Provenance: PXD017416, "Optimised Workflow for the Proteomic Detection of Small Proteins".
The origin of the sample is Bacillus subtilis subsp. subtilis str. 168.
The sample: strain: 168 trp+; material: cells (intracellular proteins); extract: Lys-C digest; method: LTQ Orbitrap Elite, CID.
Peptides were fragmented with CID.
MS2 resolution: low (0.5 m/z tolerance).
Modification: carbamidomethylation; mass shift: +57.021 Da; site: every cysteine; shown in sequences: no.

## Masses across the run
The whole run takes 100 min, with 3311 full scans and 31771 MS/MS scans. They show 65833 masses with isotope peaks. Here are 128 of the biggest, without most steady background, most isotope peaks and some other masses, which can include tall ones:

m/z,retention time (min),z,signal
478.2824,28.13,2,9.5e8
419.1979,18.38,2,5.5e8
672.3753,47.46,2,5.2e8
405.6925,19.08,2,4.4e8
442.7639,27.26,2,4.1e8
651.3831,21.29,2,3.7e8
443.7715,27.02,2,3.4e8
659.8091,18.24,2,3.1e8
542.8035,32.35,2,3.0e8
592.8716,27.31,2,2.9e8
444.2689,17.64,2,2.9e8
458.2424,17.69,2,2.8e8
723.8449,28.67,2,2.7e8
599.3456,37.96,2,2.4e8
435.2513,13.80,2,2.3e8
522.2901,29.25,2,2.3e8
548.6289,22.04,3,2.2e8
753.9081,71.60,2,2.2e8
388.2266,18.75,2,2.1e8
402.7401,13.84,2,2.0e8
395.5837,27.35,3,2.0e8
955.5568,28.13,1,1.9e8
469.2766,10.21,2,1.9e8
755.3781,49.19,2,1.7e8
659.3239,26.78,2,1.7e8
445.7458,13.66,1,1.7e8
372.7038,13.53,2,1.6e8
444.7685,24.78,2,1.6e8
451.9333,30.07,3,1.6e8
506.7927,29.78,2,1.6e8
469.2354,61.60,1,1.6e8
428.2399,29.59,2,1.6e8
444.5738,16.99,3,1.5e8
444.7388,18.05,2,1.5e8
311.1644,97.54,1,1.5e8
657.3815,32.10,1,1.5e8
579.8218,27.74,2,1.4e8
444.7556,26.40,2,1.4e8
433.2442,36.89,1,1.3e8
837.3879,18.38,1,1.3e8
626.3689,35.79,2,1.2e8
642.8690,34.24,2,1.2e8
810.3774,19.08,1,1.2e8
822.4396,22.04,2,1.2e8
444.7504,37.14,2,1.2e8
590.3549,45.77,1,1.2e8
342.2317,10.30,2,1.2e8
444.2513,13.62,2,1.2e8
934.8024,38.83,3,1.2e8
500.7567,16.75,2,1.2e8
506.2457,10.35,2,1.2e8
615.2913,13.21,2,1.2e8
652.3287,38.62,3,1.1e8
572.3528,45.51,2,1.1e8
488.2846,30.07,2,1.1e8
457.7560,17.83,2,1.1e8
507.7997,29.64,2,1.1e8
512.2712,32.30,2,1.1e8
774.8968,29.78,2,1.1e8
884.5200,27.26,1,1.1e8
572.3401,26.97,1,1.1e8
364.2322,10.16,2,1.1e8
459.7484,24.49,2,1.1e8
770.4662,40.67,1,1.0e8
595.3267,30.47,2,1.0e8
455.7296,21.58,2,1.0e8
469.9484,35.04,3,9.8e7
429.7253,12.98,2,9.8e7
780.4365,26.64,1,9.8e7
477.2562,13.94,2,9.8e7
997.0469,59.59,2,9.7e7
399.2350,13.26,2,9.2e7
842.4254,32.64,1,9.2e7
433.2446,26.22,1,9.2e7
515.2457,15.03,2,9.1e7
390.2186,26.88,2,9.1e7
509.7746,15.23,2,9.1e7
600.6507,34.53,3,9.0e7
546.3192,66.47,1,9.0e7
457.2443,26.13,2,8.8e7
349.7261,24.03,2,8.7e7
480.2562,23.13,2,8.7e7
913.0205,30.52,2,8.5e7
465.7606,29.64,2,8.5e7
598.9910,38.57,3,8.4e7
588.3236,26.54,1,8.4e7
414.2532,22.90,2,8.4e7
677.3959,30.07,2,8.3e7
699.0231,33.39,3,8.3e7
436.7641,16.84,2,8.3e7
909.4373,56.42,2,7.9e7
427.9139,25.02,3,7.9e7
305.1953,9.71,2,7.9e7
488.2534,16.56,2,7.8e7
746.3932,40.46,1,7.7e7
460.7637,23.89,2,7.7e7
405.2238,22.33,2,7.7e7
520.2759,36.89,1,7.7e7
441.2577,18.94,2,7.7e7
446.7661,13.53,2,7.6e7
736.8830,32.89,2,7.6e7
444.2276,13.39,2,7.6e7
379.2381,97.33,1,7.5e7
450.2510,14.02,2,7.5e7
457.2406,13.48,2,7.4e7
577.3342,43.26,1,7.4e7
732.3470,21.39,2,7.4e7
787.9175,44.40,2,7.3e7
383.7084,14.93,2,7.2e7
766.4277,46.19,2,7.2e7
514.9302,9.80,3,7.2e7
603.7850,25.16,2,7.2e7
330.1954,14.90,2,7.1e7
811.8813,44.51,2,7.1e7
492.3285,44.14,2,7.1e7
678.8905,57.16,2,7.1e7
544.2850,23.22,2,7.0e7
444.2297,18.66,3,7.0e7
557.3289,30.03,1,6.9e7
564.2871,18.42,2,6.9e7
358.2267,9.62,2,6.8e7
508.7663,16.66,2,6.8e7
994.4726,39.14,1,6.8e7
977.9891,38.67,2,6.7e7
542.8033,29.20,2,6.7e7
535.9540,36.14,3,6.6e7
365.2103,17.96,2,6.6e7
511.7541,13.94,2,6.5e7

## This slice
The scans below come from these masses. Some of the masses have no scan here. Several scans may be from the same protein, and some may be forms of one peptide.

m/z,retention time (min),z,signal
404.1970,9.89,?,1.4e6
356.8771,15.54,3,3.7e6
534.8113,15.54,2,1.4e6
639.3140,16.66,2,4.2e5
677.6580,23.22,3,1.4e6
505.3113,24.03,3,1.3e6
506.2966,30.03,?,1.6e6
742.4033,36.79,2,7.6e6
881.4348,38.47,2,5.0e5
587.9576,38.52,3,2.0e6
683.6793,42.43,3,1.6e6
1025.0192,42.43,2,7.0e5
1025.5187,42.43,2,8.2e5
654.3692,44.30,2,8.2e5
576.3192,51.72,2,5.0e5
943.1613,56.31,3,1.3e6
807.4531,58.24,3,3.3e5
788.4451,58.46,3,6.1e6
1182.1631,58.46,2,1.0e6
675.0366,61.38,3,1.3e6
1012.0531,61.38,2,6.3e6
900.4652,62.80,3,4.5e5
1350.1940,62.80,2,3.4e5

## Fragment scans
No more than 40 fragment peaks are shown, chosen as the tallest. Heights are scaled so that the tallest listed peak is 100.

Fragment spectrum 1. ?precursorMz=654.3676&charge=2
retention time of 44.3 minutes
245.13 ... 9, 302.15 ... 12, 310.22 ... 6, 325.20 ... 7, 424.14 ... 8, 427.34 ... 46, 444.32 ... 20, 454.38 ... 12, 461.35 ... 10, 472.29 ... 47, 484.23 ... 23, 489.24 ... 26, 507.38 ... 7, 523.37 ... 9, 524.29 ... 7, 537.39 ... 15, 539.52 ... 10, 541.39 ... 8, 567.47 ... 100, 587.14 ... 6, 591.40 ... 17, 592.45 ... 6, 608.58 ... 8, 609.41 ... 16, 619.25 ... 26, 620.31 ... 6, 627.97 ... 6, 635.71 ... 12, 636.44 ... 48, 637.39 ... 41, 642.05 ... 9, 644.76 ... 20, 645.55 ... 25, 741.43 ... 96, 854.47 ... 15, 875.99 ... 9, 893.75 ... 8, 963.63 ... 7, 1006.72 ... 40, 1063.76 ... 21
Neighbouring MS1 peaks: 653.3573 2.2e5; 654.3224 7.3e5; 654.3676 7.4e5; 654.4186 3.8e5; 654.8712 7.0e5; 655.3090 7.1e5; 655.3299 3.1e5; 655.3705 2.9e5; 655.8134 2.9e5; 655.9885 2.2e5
Best match: RIALLPGDGIGPE, probability 0.99
Fragment assignments: 245.13: y2+; 302.15: y3+; 472.29: y5+; 741.43: y8+; 854.47: y9+; 454.38: b4+; 567.47: b5+; 893.75: b9+; 1006.72: b10+; 1063.76: b11+; 539.52: a5+; 645.55: prec-H2O++

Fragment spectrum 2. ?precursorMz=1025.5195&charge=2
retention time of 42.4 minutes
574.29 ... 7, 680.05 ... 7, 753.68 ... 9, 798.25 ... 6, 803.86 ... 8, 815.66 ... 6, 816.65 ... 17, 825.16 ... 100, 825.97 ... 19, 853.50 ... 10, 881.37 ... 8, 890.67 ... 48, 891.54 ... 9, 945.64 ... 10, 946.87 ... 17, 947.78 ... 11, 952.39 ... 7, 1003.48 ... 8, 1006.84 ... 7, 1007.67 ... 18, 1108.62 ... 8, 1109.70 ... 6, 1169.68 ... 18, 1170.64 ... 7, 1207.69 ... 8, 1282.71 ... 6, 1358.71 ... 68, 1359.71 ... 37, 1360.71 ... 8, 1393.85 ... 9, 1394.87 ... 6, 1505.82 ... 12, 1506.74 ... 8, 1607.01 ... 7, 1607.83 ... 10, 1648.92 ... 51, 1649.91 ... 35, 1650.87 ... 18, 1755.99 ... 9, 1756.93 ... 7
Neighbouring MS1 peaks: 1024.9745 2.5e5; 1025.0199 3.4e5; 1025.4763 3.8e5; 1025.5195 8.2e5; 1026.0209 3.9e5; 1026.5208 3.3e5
Best match: GVIMPGTGEVYFRNAYFK isolated at M+1, probability 0.99
Fragment assignments: 945.64: y7+; 1108.62: y8+; 1207.69: y9+; 1393.85: y11+; 1648.92: y14+; 825.16: y14++; 890.67: y15++; 1755.99: b16+; 1109.70: y8+ 13C; 1394.87: y11+ 13C; 1649.91: y14+ 13C; 1756.93: b16+ 13C

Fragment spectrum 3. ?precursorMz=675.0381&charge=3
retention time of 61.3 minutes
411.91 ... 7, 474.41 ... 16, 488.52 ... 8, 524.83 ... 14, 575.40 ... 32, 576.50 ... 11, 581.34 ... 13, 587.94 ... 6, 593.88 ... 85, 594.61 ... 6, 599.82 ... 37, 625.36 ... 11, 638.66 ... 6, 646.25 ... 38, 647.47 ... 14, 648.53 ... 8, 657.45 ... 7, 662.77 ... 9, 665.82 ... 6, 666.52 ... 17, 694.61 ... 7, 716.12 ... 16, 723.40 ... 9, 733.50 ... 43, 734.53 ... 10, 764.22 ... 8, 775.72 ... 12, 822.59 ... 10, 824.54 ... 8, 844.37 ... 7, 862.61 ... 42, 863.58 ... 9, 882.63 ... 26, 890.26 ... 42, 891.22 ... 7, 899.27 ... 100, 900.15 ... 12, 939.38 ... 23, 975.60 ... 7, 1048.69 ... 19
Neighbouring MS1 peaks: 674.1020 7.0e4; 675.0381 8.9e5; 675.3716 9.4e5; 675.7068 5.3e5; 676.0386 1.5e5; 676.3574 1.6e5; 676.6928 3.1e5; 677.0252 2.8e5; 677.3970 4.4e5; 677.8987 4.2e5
Best match: LLPGDGIGPEVLESATDVLK, probability 0.99
Fragment assignments: 474.41: y4+; 575.40: y5+; 733.50: y7+; 862.61: y8+; 975.60: y9+; 488.52: y9++; 899.27: y18++; 666.52: b7+; 723.40: b8+; 1048.69: b11+; 524.83: b11++; 581.34: b12++; 646.25: b13++; 775.72: b16++; 882.63: b18++; 939.38: b19++; 890.26: y18-H2O++; 716.12: b15-H2O++; 576.50: y5+ 13C; 734.53: y7+ 13C; 863.58: y8+ 13C

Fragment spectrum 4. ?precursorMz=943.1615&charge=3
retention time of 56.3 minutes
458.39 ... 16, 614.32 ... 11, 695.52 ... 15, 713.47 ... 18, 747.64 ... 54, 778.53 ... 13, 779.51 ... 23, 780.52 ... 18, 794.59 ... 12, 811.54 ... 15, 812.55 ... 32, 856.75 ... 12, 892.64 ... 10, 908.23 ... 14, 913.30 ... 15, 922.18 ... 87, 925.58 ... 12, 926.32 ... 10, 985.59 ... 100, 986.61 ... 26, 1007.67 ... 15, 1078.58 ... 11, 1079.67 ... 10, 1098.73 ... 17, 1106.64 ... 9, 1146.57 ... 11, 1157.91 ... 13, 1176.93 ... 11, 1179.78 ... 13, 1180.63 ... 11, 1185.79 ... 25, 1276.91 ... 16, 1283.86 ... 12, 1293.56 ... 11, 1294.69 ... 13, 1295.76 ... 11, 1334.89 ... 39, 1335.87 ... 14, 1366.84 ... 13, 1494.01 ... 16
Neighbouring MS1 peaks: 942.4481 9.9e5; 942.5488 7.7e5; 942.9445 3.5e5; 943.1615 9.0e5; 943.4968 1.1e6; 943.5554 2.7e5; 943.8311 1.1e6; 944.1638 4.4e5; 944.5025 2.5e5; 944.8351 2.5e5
Best match: KFQAGELDWAGMPLGQLPTESLPTLK, probability 0.90
Fragment assignments: 458.39: y4+; 985.59: y9+; 1098.73: y10+; 1283.86: y12+; 1494.01: y14+; 747.64: y14++; 812.55: y15++; 1276.91: y24++; 1146.57: b10+; 1334.89: b12+; 922.18: b17++; 856.75: b16-H2O++; 913.30: b17-H2O++; 1185.79: b22++ or b11-H2O+; 986.61: y9+ 13C; 1335.87: b12+ 13C

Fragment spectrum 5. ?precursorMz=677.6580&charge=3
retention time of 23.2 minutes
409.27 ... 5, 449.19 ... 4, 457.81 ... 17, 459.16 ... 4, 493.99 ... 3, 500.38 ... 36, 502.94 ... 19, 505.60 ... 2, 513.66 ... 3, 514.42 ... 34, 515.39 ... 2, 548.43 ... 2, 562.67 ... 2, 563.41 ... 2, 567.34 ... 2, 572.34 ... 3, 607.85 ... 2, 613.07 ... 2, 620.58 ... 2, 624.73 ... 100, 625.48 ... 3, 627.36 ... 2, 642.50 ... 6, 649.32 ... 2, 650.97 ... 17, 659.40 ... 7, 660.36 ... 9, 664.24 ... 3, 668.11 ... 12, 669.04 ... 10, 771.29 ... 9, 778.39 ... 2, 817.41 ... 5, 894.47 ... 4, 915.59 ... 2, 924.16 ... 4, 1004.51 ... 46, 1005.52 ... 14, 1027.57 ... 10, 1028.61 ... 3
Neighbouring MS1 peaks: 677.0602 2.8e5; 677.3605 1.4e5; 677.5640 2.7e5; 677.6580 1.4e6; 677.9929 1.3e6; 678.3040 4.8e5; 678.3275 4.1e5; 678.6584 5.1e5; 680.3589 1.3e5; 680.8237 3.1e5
Best match: AIDEHHNPLPEETVAACK, probability 0.99
Fragment assignments: 449.19: y4+; 649.32: y6+; 778.39: y7+; 1004.51: y9+; 502.94: y9++; 924.16: y16++; 817.41: b7+; 409.27: b7++; 457.81: b8++; 1027.57: b9+; 514.42: b9++; 627.36: b11++; 1005.52: y9+ 13C; 1028.61: b9+ 13C

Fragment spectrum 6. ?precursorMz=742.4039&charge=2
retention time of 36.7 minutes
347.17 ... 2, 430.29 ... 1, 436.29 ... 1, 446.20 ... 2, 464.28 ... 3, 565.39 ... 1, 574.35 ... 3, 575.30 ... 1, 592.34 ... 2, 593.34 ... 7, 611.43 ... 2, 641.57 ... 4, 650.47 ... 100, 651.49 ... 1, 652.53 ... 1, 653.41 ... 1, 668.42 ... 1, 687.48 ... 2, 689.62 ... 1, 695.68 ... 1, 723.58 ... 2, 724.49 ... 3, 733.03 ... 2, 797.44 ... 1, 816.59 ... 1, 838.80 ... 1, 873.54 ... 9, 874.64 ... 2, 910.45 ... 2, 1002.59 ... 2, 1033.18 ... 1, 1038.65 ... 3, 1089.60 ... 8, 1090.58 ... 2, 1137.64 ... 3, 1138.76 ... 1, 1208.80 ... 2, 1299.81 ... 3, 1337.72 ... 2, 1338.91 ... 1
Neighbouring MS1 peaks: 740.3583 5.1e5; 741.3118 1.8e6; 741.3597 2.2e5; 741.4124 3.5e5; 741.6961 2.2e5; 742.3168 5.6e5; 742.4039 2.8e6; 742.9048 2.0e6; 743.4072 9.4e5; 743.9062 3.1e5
Best match: ALPISEGELQVAEK, probability 0.99
Fragment assignments: 347.17: y3+; 446.20: y4+; 574.35: y5+; 687.48: y6+; 873.54: y8+; 1002.59: y9+; 1089.60: y10+; 1299.81: y12+; 650.47: y12++; 611.43: b6+; 668.42: b7+; 797.44: b8+; 1038.65: b10+; 1137.64: b11+; 1208.80: b12+; 1337.72: b13+; 641.57: y12-H2O++; 464.28: b5-H2O+; 575.30: y5+ 13C; 874.64: y8+ 13C; 1090.58: y10+ 13C; 1138.76: b11+ 13C; 1338.91: b13+ 13C

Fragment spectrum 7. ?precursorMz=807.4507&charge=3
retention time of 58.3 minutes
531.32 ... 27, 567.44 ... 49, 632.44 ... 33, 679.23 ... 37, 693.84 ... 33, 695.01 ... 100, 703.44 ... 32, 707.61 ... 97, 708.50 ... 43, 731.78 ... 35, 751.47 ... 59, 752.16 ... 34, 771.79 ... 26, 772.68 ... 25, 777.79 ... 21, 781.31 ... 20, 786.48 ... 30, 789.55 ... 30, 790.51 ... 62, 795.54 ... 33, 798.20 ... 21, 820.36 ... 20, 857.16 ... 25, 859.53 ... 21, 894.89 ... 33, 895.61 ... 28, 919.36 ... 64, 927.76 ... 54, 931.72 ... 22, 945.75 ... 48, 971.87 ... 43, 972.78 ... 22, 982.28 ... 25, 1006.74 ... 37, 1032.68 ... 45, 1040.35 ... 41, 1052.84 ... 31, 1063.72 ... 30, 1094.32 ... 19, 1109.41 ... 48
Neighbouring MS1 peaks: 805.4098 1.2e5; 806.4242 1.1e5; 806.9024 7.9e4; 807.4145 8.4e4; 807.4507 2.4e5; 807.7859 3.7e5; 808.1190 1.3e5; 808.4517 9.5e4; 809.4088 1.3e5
Best match: no confident match

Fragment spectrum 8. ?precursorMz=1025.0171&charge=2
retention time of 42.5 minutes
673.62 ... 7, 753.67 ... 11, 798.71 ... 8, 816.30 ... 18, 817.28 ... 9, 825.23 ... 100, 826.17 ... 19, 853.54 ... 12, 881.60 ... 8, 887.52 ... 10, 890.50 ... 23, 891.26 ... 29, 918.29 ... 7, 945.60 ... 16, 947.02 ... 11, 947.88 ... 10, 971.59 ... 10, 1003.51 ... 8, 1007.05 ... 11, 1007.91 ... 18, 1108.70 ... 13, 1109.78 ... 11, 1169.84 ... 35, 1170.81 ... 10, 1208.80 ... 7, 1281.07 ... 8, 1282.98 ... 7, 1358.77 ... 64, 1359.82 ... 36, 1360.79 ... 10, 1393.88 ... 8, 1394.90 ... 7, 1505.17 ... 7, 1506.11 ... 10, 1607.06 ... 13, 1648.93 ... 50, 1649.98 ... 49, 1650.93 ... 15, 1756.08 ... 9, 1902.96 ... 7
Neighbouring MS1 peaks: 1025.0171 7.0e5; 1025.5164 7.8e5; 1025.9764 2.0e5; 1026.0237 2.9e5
Best match: GVIMPGTGEVYFRNAYFK, probability 0.99
Fragment assignments: 798.71: y6+; 945.60: y7+; 1108.70: y8+; 1393.88: y11+; 1648.93: y14+; 825.23: y14++; 890.50: y15++; 947.02: y16++; 1756.08: b16+; 1902.96: b17+; 881.60: y15-H2O++; 1109.78: y8+ 13C; 1394.90: y11+ 13C; 1649.98: y14+ 13C

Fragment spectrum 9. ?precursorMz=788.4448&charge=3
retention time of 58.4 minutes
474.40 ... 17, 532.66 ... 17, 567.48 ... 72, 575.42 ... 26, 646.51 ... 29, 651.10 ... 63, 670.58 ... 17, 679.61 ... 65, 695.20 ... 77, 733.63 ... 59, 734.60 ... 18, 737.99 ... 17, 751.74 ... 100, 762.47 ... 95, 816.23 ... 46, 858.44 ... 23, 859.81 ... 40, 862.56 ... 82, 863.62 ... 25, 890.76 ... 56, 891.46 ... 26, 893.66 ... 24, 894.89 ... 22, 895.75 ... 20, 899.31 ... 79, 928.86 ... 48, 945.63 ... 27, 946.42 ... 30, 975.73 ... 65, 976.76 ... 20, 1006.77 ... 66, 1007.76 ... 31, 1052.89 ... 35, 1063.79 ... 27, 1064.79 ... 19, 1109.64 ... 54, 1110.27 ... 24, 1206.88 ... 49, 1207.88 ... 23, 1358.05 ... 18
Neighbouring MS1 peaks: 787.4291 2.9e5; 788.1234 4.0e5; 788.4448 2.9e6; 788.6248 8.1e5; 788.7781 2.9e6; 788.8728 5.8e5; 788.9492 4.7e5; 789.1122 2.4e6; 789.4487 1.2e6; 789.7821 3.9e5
Against scan 3, this peptide measures about 340.22 Da heavier. Shared peaks include that scan's y4+, y5+, y7+, y8+, y9+ and y18++. Shifted by that mass, divided by the ion's charge: that scan's b7+ to 1006.77 (b10+ here), b8+ to 1063.79 (b11+ here), b11++ to 695.20 (b14++ here), b12++ to 751.74 (b15++ here), b13++ to 816.23 (b16++ here).
Best match: RIALLPGDGIGPEVLESATDVLK, probability 0.99
Fragment assignments: 474.40: y4+; 575.42: y5+; 646.51: y6+; 733.63: y7+; 862.56: y8+; 975.73: y9+; 651.10: y12++; 679.61: y13++; 899.31: y18++; 567.48: b5+; 893.66: b9+; 1006.77: b10+; 1063.79: b11+; 532.66: b11++; 695.20: b14++; 751.74: b15++; 816.23: b16++; 859.81: b17++; 945.63: b19++; 1052.89: b21++; 670.58: y13-H2O++; 734.60: y7+ 13C; 863.62: y8+ 13C; 976.76: y9+ 13C; 1007.76: b10+ 13C; 1064.79: b11+ 13C

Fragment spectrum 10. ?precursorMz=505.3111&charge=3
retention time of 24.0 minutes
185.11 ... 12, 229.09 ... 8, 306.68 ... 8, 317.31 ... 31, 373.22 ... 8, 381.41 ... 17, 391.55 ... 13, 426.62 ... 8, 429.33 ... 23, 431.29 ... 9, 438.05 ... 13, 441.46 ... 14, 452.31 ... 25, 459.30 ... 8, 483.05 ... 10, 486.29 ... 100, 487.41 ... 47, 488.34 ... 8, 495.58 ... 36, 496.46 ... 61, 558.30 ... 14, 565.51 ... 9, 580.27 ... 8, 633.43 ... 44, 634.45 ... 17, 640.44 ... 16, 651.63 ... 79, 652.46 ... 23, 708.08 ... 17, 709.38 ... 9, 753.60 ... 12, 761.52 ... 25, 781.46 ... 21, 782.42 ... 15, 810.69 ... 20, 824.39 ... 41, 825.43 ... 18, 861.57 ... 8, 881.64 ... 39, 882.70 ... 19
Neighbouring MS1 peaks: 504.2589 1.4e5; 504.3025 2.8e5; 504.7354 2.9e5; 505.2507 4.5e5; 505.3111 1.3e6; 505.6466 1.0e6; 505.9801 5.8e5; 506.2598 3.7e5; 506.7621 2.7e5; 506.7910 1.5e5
Best match: VIARTVLGAFGGKPK, probability 0.99
Fragment assignments: 429.33: y4+; 486.29: y5+; 633.43: y6+; 317.31: y6++; 761.52: y8+; 381.41: y8++; 438.05: y9++; 651.63: y13++; 708.08: y14++; 640.44: b6+; 753.60: b7+; 810.69: b8+; 881.64: b9+; 441.46: b9++; 634.45: y6+ 13C; 882.70: b9+ 13C

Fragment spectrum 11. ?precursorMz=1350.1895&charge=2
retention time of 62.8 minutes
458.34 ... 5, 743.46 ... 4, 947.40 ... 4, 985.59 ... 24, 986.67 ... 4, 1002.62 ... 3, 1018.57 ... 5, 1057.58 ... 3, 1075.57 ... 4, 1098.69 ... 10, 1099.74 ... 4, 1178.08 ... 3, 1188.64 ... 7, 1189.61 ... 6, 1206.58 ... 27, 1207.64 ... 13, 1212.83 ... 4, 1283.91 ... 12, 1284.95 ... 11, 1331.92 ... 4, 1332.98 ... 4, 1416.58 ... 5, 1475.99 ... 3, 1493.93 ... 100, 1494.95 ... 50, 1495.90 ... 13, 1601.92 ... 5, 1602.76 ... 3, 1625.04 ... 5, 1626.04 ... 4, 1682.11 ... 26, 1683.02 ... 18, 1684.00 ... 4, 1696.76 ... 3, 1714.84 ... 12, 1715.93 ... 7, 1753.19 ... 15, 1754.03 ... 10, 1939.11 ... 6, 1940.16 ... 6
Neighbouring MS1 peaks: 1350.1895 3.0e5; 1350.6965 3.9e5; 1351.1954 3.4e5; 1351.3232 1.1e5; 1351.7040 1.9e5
Relative to scan 4, the neutral mass is about 128.10 Da lighter. Recurring here: scan 4's y4+, y9+, y10+, y12+ and y14+. Moved by the same mass, divided by the ion's charge: that scan's b10+ to 1018.57 (b9+ here), b12+ to 1206.58 (b11+ here), y24++ to 1212.83 (y23++ here).
Best match: FQAGELDWAGMPLGQLPTESLPTLK, probability 0.90
Fragment assignments: 458.34: y4+; 985.59: y9+; 1098.69: y10+; 1283.91: y12+; 1493.93: y14+; 1625.04: y15+; 1682.11: y16+; 1753.19: y17+; 1939.11: y18+; 1212.83: y23++; 947.40: b8+; 1018.57: b9+; 1075.57: b10+; 1206.58: b11+; 1601.92: b15+; 1714.84: b16+; 1475.99: y14-H2O+; 743.46: b7-H2O+; 1057.58: b10-H2O+; 1188.64: b11-H2O+; 1696.76: b16-H2O+; 986.67: y9+ 13C; 1099.74: y10+ 13C; 1207.64: b11+ 13C; 1284.95: y12+ 13C; 1494.95: y14+ 13C; 1602.76: b15+ 13C; 1626.04: y15+ 13C; 1683.02: y16+ 13C; 1715.93: b16+ 13C; 1754.03: y17+ 13C; 1940.16: y18+ 13C

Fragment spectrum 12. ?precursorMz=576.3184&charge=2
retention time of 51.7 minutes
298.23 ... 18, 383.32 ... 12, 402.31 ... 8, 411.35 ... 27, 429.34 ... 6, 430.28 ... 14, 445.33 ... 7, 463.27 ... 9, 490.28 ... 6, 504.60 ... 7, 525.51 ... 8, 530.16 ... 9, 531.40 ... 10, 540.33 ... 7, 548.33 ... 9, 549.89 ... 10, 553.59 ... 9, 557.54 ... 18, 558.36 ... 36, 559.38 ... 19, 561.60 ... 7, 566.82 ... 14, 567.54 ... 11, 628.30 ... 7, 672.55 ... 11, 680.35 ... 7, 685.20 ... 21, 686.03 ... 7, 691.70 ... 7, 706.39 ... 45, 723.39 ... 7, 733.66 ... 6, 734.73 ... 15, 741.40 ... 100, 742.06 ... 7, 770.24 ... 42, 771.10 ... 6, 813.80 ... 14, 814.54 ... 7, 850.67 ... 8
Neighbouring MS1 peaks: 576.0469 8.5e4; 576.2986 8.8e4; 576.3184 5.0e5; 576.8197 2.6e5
Best match: IALLPGDGIGPE, probability 0.50
Fragment assignments: 741.40: y8+; 298.23: b3+; 411.35: b4+; 680.35: b7+; 850.67: b9+; 723.39: y8-H2O+; 490.28: b5-H2O+; 383.32: a4+; 567.54: prec-H2O++

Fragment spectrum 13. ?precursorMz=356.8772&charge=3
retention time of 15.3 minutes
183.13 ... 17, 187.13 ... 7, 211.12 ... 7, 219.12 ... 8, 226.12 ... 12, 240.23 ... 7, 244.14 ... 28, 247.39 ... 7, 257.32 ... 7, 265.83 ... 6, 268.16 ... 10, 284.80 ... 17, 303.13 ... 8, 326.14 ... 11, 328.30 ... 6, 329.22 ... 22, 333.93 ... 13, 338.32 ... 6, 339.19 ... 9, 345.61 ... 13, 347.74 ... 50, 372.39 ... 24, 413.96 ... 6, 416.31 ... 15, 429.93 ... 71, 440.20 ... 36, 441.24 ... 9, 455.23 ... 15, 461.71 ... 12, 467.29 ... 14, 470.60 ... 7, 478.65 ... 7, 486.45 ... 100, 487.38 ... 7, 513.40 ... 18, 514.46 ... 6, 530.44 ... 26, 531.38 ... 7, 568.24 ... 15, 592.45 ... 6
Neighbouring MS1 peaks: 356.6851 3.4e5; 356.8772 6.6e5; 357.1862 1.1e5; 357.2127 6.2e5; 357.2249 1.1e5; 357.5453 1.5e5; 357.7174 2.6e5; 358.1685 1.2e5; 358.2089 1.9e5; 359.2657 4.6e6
Best match: PLDNVNIRK, probability 0.99
Fragment assignments: 303.13: y2+; 416.31: y3+; 530.44: y4+; 265.83: y4++; 372.39: y6++; 429.93: y7++; 486.45: y8++; 211.12: b2+; 326.14: b3+; 440.20: b4+; 461.71: b8++; 183.13: a2+; 441.24: b4+ 13C; 531.38: y4+ 13C

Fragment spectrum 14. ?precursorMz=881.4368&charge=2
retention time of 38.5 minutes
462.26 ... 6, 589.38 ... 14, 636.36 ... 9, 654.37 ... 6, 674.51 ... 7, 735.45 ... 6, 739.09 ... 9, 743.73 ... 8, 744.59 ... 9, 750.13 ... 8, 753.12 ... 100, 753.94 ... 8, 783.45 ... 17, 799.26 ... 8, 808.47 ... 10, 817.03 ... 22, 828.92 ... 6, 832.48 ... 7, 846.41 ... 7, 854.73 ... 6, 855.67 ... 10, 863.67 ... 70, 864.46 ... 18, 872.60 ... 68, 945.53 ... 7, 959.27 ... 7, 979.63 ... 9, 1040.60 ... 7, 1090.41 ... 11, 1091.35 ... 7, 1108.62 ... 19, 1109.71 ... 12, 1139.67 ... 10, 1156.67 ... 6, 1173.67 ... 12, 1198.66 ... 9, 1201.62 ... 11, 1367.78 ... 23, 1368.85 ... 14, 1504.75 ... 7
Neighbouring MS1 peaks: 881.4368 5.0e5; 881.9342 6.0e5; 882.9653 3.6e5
Best match: EKHGSDYLQDLLESK, probability 0.99
Fragment assignments: 589.38: y5+; 832.48: y7+; 945.53: y8+; 1108.62: y9+; 1367.78: y12+; 1504.75: y13+; 753.12: y13++; 817.03: y14++; 654.37: b6+; 1173.67: b10+; 636.36: b6-H2O+; 799.26: b7-H2O+; 1040.60: b9-H2O+; 1156.67: b10-NH3+; 872.60: prec-H2O++; 1109.71: y9+ 13C; 1368.85: y12+ 13C

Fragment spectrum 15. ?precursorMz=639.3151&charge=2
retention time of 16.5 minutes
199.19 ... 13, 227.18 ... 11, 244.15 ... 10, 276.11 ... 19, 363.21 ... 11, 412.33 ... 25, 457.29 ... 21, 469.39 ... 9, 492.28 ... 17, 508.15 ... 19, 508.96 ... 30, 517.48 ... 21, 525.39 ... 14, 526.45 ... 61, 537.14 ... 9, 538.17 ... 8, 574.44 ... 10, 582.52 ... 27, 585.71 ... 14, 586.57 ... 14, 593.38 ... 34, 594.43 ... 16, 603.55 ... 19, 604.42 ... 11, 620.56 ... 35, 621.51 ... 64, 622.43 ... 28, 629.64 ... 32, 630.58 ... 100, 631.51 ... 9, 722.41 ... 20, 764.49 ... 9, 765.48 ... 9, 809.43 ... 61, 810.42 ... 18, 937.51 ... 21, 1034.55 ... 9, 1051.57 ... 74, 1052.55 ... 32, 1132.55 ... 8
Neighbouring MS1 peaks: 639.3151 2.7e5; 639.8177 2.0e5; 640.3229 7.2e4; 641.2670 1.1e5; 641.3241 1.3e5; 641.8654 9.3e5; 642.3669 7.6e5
Best match: LLNQSQ(deam)TETDK, probability 0.98
Fragment assignments: 363.21: y3+; 492.28: y4+; 593.38: y5+; 722.41: y6+; 809.43: y7+; 937.51: y8+; 1051.57: y9+; 526.45: y9++; 227.18: b2+; 469.39: b4+; 244.15: y2-H2O+; 1034.55: y9-NH3+; 517.48: y9-H2O++; 199.19: a2+; 630.58: prec-H2O++; 594.43: y5+ 13C; 810.42: y7+ 13C; 1052.55: y9+ 13C

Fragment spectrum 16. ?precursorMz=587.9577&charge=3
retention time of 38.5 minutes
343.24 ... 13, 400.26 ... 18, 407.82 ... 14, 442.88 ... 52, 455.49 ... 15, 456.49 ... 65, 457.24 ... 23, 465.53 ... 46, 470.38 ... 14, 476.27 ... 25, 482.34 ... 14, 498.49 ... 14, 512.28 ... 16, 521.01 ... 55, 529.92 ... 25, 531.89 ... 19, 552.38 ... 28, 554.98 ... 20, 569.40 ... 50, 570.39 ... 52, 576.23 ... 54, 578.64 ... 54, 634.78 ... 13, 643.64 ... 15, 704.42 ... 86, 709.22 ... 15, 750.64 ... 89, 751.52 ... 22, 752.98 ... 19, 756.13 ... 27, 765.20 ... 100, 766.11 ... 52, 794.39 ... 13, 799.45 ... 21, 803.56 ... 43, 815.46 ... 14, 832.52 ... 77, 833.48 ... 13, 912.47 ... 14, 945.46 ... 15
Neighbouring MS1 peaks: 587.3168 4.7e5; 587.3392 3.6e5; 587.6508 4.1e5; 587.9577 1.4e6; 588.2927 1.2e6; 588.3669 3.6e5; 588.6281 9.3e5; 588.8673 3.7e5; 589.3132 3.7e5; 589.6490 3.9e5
Same neutral mass as scan 14, at another charge and at about the same time. The peaks in common include that scan's y7+, y8+ and y13++.
Best match: EKHGSDYLQDLLESK, probability 0.99
Fragment assignments: 476.27: y4+; 704.42: y6+; 832.52: y7+; 945.46: y8+; 554.98: y9++; 752.98: y13++; 465.53: b8++; 529.92: b9++; 765.20: b13++; 400.26: b7-H2O++; 912.47: b8-H2O+; 634.78: b11-H2O++; 756.13: b13-H2O++; 799.45: b14-H2O++ or b7-H2O+; 833.48: y7+ 13C

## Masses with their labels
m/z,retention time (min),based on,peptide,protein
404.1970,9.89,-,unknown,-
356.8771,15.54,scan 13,PLDNVNIRK,oppA
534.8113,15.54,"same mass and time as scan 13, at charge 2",PLDNVNIRK,oppA
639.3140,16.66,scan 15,LLNQSQ(deam)TETDK,oppA
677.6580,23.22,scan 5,AIDEHHNPLPEETVAACK,leuB
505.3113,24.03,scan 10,VIARTVLGAFGGKPK,yqcF
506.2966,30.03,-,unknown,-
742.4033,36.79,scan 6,ALPISEGELQVAEK,yqcF
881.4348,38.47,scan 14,EKHGSDYLQDLLESK,yqcF
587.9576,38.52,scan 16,EKHGSDYLQDLLESK,yqcF
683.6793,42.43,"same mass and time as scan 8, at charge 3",GVIMPGTGEVYFRNAYFK,oppA
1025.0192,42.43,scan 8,GVIMPGTGEVYFRNAYFK,oppA
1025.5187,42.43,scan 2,GVIMPGTGEVYFRNAYFK isolated at M+1,oppA
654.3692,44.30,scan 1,RIALLPGDGIGPE,leuB
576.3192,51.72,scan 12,IALLPGDGIGPE (only a guess),"leuB, if the peptide is right"
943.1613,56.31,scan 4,KFQAGELDWAGMPLGQLPTESLPTLK,oppA
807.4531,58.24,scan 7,unknown,-
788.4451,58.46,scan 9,RIALLPGDGIGPEVLESATDVLK,leuB
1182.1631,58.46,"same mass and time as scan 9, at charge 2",RIALLPGDGIGPEVLESATDVLK,leuB
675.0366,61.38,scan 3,LLPGDGIGPEVLESATDVLK,leuB
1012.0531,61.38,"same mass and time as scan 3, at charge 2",LLPGDGIGPEVLESATDVLK,leuB
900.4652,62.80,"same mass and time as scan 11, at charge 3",FQAGELDWAGMPLGQLPTESLPTLK,oppA
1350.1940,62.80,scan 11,FQAGELDWAGMPLGQLPTESLPTLK,oppA

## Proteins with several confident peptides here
- Scans 1, 3, 5 and 9: 4 peptides of 3-isopropylmalate dehydrogenase (leuB, P05645). These scans cover residues 4-26 and 47-64 of its 365 residues. Scan 12 may belong here too.
- Scans 2, 4, 8, 11, 13 and 15: 5 peptides of Oligopeptide-binding protein OppA (oppA, P24141). These scans cover residues 262-287, 311-319, 480-490 and 528-545 of its 545 residues.
- Scans 6, 10, 14 and 16: 3 peptides of Immunity protein YqcF (yqcF, P45941). These scans cover residues 9-23 and 153-179 of its 192 residues.